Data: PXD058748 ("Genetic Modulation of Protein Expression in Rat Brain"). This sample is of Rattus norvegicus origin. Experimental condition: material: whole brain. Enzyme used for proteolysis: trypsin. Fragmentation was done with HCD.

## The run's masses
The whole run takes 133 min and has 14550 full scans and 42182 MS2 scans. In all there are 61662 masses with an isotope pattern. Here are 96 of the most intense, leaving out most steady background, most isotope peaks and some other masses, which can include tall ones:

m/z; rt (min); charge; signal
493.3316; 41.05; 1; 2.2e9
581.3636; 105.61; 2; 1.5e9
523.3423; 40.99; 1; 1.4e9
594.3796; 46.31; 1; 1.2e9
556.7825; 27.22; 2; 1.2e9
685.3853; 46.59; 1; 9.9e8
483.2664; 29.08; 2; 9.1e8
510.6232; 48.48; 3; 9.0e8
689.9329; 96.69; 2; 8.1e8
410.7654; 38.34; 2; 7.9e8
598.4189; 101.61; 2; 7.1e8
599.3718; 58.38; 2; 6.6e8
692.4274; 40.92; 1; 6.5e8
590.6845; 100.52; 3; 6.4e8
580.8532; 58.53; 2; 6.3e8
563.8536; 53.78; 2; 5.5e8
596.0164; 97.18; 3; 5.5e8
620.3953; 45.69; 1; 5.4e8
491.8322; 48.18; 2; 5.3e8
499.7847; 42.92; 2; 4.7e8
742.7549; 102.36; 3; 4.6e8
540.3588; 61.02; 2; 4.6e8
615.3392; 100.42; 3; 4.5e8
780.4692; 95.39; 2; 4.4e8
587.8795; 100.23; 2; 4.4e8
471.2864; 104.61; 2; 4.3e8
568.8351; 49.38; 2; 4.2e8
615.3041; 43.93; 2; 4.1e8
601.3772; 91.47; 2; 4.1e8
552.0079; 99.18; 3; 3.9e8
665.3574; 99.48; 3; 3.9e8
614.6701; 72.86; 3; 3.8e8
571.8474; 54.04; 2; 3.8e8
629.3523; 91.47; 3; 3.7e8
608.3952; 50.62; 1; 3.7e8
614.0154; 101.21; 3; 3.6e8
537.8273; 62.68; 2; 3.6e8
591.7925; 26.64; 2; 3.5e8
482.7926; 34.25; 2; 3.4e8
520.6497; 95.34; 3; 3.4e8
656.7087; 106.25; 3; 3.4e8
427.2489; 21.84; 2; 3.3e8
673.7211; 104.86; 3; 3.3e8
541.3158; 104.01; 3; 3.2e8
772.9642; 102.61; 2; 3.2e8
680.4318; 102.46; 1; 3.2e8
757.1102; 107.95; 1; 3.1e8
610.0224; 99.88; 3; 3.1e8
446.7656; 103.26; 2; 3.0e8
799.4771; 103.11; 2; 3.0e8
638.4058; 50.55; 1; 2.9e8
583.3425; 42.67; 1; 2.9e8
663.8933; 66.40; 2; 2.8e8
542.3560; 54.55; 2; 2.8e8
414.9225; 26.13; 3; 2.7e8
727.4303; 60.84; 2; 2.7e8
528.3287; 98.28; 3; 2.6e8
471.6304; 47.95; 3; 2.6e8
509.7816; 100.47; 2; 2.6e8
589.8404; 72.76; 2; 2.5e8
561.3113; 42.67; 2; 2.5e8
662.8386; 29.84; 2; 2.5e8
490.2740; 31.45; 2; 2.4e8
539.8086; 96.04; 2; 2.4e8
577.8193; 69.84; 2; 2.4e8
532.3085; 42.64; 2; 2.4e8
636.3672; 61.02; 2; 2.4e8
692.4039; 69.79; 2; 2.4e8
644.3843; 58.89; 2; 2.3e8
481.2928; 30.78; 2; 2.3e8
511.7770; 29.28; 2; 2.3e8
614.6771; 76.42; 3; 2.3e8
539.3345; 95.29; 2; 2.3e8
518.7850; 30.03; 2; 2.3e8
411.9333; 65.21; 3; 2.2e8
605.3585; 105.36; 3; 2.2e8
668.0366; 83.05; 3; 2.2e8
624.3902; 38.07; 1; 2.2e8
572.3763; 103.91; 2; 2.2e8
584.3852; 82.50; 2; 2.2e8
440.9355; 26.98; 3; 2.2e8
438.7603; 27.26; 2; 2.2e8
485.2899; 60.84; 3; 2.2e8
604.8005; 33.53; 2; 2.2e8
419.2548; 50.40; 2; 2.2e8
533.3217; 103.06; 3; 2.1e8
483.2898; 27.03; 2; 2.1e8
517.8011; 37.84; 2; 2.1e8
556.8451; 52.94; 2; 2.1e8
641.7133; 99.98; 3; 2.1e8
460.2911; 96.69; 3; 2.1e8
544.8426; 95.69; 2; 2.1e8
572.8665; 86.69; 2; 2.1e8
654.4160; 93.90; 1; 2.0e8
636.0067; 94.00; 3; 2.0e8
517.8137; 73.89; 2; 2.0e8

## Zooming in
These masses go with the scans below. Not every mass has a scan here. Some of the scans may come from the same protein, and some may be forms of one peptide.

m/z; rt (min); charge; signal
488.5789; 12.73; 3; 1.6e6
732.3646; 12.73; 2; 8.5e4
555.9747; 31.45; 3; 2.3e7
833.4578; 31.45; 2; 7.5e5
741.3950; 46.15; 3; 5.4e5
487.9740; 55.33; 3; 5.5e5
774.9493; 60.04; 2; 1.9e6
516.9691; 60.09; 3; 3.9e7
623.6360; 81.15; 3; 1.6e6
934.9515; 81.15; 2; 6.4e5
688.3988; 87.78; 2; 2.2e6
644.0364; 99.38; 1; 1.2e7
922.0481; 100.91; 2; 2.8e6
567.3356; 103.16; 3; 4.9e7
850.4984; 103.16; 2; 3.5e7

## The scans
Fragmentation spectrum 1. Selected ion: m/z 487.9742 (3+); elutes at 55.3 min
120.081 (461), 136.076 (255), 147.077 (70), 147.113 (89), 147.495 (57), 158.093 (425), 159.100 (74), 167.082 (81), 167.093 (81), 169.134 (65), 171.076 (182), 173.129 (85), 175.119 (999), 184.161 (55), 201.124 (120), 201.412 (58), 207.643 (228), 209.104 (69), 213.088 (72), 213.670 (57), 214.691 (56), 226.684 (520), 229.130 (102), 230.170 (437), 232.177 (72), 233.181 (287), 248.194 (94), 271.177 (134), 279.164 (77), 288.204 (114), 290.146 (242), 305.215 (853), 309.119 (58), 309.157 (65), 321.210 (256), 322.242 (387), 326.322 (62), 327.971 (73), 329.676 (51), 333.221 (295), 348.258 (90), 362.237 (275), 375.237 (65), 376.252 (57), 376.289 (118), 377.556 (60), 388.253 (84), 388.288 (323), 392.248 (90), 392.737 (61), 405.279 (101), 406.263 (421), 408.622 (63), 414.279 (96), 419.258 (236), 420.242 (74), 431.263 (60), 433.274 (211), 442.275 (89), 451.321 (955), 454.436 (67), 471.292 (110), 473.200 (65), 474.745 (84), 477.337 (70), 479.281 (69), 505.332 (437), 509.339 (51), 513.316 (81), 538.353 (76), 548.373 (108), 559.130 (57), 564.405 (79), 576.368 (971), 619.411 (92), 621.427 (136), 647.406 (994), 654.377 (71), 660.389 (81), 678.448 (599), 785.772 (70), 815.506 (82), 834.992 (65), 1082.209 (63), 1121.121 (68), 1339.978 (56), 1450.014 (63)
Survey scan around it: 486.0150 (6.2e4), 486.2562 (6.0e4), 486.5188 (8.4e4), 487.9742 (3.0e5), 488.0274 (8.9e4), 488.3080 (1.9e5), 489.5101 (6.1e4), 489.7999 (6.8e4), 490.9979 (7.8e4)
Peaks accounted for:
- whole tag, 305.215
- b5^2, 392.737
- b1, 406.263
- y1, 451.321
- a2, 477.337
- b2, 505.332
- a3, 548.373
- y2, 564.405
- b3, 576.368
- a4, 619.411
- y3, 621.427
- b4, 647.406
- y4, 678.448
- y5, 815.506
First choice: [TMTpro]-TVAAHGGLK[TMTpro]
Est. probability: 0.99

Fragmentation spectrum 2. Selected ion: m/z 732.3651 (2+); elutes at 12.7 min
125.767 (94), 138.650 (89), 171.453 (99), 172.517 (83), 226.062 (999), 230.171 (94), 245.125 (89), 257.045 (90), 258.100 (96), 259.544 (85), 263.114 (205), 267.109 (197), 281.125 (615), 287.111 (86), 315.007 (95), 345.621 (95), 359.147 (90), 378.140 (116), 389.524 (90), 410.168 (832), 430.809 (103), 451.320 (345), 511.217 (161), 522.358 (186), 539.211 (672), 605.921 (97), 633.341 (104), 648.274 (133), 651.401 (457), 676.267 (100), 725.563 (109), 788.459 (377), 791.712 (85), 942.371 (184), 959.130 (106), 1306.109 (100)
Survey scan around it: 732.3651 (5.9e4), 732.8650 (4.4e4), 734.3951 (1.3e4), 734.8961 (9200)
Peaks accounted for:
- b2-18, 263.114
- int(HE), 267.109
- b2, 281.125
- b3, 410.168
- y1, 451.320
- a4, 511.217
- y2, 522.358
- b4, 539.211
- a5, 648.274
- y3, 651.401
- b5, 676.267
- y4, 788.459
- b7, 942.371
First choice: [Acetyl]-THEEHHEAK[TMTpro]
Est. probability: 0.99

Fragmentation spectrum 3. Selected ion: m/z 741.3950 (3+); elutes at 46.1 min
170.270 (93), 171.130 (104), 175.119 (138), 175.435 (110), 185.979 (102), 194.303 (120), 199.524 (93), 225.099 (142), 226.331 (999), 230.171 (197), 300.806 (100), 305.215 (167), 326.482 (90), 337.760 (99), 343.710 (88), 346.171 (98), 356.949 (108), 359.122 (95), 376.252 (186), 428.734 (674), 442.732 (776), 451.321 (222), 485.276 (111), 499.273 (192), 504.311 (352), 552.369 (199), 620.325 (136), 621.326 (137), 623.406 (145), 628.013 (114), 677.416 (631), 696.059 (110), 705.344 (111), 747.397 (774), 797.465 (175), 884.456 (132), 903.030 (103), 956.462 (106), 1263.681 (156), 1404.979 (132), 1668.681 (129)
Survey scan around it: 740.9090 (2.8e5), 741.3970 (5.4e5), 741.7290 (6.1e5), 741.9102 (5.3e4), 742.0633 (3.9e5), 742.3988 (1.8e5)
Peaks accounted for:
- whole tag, 305.215
- b1, 376.252
- b5^2, 442.732
- y1, 451.321
- b6^2, 499.273
- b2, 504.311
- y2, 552.369
- b8^2, 620.325
- y3, 623.406
- b4, 747.397
- y5, 797.465
- b5, 884.456
First choice: [TMTpro]-AQQDHLNQADSSATK[TMTpro]
Est. probability: 0.99

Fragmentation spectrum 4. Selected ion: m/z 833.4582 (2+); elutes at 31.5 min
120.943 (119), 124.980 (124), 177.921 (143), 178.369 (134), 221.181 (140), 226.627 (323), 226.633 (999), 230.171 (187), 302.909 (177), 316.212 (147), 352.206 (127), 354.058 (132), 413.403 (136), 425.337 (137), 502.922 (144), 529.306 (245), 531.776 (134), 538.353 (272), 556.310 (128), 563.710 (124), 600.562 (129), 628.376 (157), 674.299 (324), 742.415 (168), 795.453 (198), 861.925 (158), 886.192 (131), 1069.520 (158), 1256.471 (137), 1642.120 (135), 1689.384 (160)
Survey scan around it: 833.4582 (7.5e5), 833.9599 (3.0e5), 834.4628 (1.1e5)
Peaks accounted for:
- b2, 529.306
- y2, 538.353
- b3, 628.376
- b4, 742.415
- y5, 795.453
First choice: [TMTpro]-SHVNEAGESK[TMTpro]
Est. probability: 0.99

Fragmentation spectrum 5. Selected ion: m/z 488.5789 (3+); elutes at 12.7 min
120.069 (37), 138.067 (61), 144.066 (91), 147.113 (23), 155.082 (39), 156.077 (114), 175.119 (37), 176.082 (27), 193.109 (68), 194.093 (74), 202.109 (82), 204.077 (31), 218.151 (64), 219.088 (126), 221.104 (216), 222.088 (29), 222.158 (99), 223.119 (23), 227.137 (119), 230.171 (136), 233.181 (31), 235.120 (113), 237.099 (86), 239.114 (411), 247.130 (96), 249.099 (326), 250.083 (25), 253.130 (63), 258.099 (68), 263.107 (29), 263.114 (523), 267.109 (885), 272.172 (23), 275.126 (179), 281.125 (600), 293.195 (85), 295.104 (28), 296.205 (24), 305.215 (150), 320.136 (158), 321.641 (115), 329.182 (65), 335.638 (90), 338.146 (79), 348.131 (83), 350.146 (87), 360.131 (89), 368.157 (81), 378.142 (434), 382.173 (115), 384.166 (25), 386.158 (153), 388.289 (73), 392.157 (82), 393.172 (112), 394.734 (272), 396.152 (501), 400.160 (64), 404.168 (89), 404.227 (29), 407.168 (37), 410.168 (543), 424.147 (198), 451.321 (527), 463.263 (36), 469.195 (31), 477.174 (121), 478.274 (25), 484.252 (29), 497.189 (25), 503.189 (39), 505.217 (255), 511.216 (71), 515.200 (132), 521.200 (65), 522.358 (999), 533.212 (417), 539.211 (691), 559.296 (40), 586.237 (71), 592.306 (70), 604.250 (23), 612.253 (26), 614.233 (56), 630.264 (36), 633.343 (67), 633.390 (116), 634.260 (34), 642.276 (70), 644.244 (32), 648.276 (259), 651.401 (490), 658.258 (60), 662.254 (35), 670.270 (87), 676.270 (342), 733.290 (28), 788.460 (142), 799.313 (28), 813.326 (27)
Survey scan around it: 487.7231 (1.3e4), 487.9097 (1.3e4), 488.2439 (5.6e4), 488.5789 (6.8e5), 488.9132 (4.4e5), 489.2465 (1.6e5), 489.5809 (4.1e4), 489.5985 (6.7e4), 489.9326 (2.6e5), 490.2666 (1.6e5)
Same neutral mass as scan 2, in a different charge state and at about the same time. Recurring here: that scan's b2, b3, b4, b5, y1, y2, y3 and y4.
Peaks accounted for:
- b1, 144.066
- int(HE-28), 239.114
- int(HH-28), 247.130
- int(HE-18), 249.099
- a2, 253.130
- b2-18, 263.114
- int(HE), 267.109
- int(HH), 275.126
- b2, 281.125
- whole tag, 305.215
- int(HEA-18), 320.136
- int(HEA), 338.146
- int(HEE-18), 378.142
- a3, 382.173
- int(EHH-18), 386.158
- b3-18, 392.157
- y4^2, 394.734
- int(HEE), 396.152
- int(EHH), 404.168
- b6^2, 407.168
- b3, 410.168
- y1, 451.321
- y5^2, 463.263
- a4, 511.216
- b4-18, 521.200
- y2, 522.358
- int(HEEH), 533.212
- b4, 539.211
- y7^2, 592.306
- y3-18, 633.390
- a5, 648.276
- y3, 651.401
- b5-18, 658.258
- b5, 676.270
- y4, 788.460
- b6, 813.326
First choice: [Acetyl]-THEEHHEAK[TMTpro]
Est. probability: 0.99

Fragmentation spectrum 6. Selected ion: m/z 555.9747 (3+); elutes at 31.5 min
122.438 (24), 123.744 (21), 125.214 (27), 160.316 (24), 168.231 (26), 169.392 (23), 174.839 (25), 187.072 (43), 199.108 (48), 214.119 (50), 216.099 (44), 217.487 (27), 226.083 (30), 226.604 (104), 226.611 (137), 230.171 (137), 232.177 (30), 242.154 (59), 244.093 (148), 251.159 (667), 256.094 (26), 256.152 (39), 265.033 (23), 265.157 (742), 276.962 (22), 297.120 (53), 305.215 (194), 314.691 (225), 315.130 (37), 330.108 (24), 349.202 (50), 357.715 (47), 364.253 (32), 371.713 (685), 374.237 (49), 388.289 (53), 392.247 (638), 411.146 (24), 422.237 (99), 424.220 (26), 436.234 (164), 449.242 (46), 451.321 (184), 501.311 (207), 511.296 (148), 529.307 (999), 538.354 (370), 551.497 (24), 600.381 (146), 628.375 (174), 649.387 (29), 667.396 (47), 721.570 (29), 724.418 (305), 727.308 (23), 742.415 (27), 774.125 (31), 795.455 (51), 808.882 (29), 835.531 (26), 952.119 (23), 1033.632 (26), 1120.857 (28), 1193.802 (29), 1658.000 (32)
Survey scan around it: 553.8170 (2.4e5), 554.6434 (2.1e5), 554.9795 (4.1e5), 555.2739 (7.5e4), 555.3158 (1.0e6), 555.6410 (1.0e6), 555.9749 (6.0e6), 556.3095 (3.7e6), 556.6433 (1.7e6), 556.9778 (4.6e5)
The same neutral mass as scan 4, in a different charge state and at about the same time. Recurring here: scan 4's b2, b3, b4, y2 and y5.
Peaks accounted for:
- int(GE), 187.072
- int(VN), 214.119
- int(NE-28), 216.099
- int(NE-18), 226.083
- int(NE), 244.093
- b2-18^2, 256.152
- b2^2, 265.157
- int(NEA-18), 297.120
- whole tag, 305.215
- b3^2, 314.691
- int(NEA), 315.130
- a1, 364.253
- b4^2, 371.713
- b1, 392.247
- b5^2, 436.234
- y1, 451.321
- a2, 501.311
- b2-18, 511.296
- b2, 529.307
- y2, 538.354
- a3, 600.381
- b3, 628.375
- y3-18, 649.387
- y3, 667.396
- y4, 724.418
- b4, 742.415
- y5, 795.455
First choice: [TMTpro]-SHVNEAGESK[TMTpro]
Est. probability: 0.99

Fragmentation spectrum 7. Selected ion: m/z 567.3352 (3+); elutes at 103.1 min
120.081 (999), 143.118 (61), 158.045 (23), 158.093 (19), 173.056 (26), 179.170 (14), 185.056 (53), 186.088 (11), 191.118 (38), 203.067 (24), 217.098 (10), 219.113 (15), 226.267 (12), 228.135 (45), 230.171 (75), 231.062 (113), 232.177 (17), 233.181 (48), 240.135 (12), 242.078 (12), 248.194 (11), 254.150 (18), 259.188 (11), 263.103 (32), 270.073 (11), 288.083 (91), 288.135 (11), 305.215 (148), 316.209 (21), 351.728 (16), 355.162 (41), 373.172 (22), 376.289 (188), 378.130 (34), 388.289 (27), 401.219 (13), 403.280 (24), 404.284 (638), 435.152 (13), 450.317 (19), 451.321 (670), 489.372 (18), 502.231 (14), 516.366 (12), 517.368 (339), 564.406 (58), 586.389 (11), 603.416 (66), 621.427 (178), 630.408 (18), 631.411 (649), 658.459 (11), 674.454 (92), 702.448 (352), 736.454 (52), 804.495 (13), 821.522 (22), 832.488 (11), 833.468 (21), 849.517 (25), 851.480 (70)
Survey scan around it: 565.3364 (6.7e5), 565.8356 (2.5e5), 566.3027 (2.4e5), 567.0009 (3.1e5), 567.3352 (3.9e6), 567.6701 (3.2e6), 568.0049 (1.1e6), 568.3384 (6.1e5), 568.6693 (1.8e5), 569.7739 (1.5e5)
Peaks accounted for:
- imm F, 120.081
- int(NA-28), 158.093
- int(DG), 173.056
- int(NA), 186.088
- int(AF-28), 191.118
- int(DD-28), 203.067
- int(AF), 219.113
- int(IN), 228.135
- int(DD), 231.062
- int(FD), 263.103
- int(DDG), 288.083
- whole tag, 305.215
- a1, 376.289
- int(FDD), 378.130
- b1, 404.284
- int(FDDG), 435.152
- y1, 451.321
- a2, 489.372
- b2, 517.368
- y2, 564.406
- a3, 603.416
- y3, 621.427
- b3, 631.411
- a4, 674.454
- b4, 702.448
- y4, 736.454
- a5, 821.522
- b5-17, 832.488
- y5-18, 833.468
- b5, 849.517
- y5, 851.480
First choice: [TMTpro]-VINAFDDGLK[TMTpro]
Est. probability: 0.99

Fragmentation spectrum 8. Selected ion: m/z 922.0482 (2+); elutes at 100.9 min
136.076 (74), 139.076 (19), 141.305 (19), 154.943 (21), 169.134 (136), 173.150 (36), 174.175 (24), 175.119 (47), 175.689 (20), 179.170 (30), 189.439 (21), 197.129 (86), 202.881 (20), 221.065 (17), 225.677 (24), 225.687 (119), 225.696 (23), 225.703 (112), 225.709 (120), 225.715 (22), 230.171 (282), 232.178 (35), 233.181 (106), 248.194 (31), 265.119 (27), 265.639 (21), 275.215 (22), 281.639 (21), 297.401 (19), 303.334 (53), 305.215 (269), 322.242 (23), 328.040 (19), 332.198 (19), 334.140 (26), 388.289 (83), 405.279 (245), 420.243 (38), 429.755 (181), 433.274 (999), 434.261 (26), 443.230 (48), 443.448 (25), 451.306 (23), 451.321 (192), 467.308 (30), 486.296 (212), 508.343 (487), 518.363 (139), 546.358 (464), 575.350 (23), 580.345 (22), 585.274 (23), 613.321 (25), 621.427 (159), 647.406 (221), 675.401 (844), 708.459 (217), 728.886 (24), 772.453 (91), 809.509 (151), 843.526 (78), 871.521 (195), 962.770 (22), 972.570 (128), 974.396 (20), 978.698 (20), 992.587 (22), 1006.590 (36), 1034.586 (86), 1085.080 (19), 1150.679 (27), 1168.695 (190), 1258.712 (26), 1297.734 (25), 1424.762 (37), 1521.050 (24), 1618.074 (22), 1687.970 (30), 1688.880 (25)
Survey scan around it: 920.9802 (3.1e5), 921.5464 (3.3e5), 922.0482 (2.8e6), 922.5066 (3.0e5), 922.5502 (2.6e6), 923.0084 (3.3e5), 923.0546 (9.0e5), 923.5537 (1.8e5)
Peaks accounted for:
- imm Y, 136.076
- int(PV-28), 169.134
- int(PV), 197.129
- int(YT), 265.119
- whole tag, 305.215
- a1, 405.279
- b1, 433.274
- y1, 451.321
- y2, 508.343
- a2, 518.363
- b2, 546.358
- y3, 621.427
- a3, 647.406
- b3, 675.401
- y4, 708.459
- b4, 772.453
- y5, 809.509
- a5, 843.526
- b5, 871.521
- y6, 972.570
- a6, 1006.590
- b6, 1034.586
- y8-18, 1150.679
- y8, 1168.695
- y9, 1297.734
First choice: [TMTpro]-QLEPVYTSLGK[TMTpro]
Est. probability: 0.99

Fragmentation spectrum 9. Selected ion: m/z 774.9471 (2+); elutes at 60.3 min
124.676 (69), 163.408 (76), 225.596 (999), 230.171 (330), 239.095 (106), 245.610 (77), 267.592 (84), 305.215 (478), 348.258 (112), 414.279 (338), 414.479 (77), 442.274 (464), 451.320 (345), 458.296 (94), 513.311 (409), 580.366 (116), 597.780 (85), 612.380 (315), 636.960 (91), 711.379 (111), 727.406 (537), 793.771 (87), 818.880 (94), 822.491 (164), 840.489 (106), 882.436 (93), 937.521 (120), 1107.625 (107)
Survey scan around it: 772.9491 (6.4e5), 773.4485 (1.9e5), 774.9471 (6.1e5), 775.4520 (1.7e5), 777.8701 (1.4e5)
Peaks accounted for:
- whole tag, 305.215
- a1, 414.279
- b1, 442.274
- y1, 451.320
- b2, 513.311
- y2, 580.366
- b3, 612.380
- b4, 727.406
- y4, 822.491
- b5, 840.489
- y5, 937.521
- y7, 1107.625
First choice: [TMTpro]-HAVDIEEK[TMTpro]
Est. probability: 0.99

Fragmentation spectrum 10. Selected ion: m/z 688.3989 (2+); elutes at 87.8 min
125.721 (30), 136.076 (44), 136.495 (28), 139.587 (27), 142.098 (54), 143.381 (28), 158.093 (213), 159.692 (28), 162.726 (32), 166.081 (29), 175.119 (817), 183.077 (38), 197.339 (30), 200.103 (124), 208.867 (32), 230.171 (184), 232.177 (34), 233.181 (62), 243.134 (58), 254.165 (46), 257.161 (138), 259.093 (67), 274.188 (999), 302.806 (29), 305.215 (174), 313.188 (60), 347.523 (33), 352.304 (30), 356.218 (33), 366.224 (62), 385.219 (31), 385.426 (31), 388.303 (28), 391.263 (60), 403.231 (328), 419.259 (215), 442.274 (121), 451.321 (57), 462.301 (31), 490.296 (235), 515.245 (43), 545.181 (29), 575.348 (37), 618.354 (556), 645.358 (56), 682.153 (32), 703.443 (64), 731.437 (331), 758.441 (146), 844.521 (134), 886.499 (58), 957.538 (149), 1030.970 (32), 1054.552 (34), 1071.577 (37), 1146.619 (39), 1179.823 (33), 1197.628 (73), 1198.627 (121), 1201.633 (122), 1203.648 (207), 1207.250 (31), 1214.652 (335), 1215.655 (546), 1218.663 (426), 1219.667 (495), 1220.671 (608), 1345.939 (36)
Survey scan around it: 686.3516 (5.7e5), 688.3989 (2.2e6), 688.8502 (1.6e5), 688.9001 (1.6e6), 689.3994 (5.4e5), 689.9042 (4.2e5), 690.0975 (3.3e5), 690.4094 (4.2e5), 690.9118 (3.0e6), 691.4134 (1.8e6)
Peaks accounted for:
- y1-17, 158.093
- y1, 175.119
- int(AQ), 200.103
- int(LE), 243.134
- y2-17, 257.161
- int(EE), 259.093
- y2, 274.188
- whole tag, 305.215
- int(AQL), 313.188
- int(LLE), 356.218
- y3-18, 385.219
- a1, 391.263
- y3, 403.231
- b1, 419.259
- a2, 462.301
- b2, 490.296
- y4-17, 515.245
- b3, 618.354
- y5, 645.358
- a4, 703.443
- b4, 731.437
- y6, 758.441
- b5, 844.521
- y7, 886.499
- y8, 957.538
First choice: [TMTpro]-NAQLLEEVR
Est. probability: 0.99

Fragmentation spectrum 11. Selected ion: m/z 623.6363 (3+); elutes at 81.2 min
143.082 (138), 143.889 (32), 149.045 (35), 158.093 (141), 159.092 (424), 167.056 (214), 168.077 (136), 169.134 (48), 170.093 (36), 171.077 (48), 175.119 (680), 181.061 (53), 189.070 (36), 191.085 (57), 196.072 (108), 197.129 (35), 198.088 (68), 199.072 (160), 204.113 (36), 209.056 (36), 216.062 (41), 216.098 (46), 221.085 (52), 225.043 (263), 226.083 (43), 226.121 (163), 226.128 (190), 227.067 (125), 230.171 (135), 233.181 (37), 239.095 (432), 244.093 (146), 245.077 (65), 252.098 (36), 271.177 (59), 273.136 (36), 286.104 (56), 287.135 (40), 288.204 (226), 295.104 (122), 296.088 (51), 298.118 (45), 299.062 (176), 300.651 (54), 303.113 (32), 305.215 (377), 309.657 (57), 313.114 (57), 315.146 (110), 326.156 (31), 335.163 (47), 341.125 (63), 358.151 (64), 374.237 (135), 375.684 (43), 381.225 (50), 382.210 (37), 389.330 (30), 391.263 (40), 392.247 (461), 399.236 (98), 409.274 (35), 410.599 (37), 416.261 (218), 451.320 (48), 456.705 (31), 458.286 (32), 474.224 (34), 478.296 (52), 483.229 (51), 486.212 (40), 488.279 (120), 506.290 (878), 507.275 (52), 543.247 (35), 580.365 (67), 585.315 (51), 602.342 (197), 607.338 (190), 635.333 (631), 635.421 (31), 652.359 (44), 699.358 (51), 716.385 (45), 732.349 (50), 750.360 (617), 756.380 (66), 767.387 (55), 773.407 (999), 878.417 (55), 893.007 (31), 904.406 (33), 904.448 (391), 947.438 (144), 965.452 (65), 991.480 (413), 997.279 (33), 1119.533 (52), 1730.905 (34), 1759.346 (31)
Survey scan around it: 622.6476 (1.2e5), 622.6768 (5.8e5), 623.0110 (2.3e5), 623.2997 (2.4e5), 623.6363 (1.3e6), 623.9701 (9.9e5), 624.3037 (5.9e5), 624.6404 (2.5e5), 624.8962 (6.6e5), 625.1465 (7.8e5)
Peaks accounted for:
- y1-17, 158.093
- imm W, 159.092
- y1, 175.119
- int(MG), 189.070
- int(QS-18), 198.088
- int(QS), 216.098
- int(NE-18), 226.083
- int(ED-18), 227.067
- int(NE), 244.093
- int(ED), 245.077
- y2-17, 271.177
- y2, 288.204
- int(MGN), 303.113
- whole tag, 305.215
- int(WQ), 315.146
- int(GNW), 358.151
- b1, 392.247
- y3-17, 399.236
- y3, 416.261
- a2, 478.296
- int(GNWQ), 486.212
- b2-18, 488.279
- b2, 506.290
- y4-17, 585.315
- y4, 602.342
- a3, 607.338
- b3, 635.333
- y5-17, 699.358
- y5, 716.385
- b4-18, 732.349
- b4, 750.360
- y6-17, 756.380
- y6, 773.407
- b5, 878.417
- y7, 904.448
- b6-18, 947.438
- b6, 965.452
- y8, 991.480
- y9, 1119.533
First choice: [TMTpro]-SNEDQSMGNWQIR
Est. probability: 0.99

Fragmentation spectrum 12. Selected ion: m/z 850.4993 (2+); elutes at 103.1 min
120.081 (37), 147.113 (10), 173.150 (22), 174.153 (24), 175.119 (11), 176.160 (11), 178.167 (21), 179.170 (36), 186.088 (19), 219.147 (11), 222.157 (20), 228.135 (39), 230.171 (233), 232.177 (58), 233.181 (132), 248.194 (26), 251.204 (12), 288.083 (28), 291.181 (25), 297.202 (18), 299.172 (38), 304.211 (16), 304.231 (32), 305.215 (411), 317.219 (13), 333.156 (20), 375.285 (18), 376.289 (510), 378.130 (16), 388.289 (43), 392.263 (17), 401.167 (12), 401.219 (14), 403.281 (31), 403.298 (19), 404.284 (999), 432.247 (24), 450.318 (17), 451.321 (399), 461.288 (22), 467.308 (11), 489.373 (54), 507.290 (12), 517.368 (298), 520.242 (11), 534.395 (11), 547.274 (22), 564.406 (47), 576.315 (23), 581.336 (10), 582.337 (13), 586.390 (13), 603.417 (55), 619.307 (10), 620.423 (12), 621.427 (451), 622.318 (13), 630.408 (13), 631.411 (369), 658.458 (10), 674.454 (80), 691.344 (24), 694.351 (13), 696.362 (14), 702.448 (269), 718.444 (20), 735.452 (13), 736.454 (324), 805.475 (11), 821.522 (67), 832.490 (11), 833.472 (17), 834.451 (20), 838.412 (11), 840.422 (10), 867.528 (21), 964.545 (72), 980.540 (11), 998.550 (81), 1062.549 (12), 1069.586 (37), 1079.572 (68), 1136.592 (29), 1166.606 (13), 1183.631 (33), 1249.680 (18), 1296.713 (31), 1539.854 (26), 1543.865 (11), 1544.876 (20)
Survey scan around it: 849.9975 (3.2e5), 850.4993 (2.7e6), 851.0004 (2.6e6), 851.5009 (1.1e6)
The same neutral mass as scan 7, at another charge and at about the same time. Shared peaks include that scan's b1, b2, b3, b4, y1, y2, y3 and y4.
Peaks accounted for:
- imm F, 120.081
- int(NA), 186.088
- int(IN), 228.135
- int(DDG), 288.083
- int(INA), 299.172
- whole tag, 305.215
- int(NAF), 333.156
- a1, 376.289
- int(FDD), 378.130
- int(DDGL), 401.167
- b1, 404.284
- y1, 451.321
- a2, 489.373
- b2, 517.368
- y2, 564.406
- a3, 603.417
- y3, 621.427
- b3, 631.411
- a4, 674.454
- b4, 702.448
- y4-18, 718.444
- y4, 736.454
- b5-17, 832.490
- y5-18, 833.472
- y5-17, 834.451
- b6, 964.545
- y6-18, 980.540
- y6, 998.550
- b7-17, 1062.549
- y7, 1069.586
- b7, 1079.572
- b8, 1136.592
- y8-17, 1166.606
- y8, 1183.631
- b9, 1249.680
- y9, 1296.713
First choice: [TMTpro]-VINAFDDGLK[TMTpro]
Est. probability: 0.99

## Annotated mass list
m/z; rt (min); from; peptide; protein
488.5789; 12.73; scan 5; [Acetyl]-THEEHHEAK[TMTpro]; Pfkm
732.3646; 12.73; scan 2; [Acetyl]-THEEHHEAK[TMTpro]; Pfkm
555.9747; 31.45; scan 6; [TMTpro]-SHVNEAGESK[TMTpro]; Tcp11l1
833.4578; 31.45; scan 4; [TMTpro]-SHVNEAGESK[TMTpro]; Tcp11l1
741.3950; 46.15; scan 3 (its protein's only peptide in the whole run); [TMTpro]-AQQDHLNQADSSATK[TMTpro]; Hook1 (rests on one peptide)
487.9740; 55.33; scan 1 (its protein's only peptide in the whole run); [TMTpro]-TVAAHGGLK[TMTpro]; Msh6 (rests on one peptide)
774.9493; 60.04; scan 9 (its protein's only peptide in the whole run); [TMTpro]-HAVDIEEK[TMTpro]; Septin4 (rests on one peptide)
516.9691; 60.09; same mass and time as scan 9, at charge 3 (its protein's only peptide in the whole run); [TMTpro]-HAVDIEEK[TMTpro]; Septin4 (rests on one peptide)
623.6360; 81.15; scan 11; [TMTpro]-SNEDQSMGNWQIR; C2.1
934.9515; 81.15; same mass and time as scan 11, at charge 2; [TMTpro]-SNEDQSMGNWQIR; C2.1
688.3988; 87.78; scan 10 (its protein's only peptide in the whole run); [TMTpro]-NAQLLEEVR; Erc2 (rests on one peptide)
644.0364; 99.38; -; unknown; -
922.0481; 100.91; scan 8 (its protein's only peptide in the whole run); [TMTpro]-QLEPVYTSLGK[TMTpro]; Pdia4 (rests on one peptide)
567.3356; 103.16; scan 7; [TMTpro]-VINAFDDGLK[TMTpro]; Hbb (or a close relative)
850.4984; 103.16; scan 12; [TMTpro]-VINAFDDGLK[TMTpro]; Hbb (or a close relative)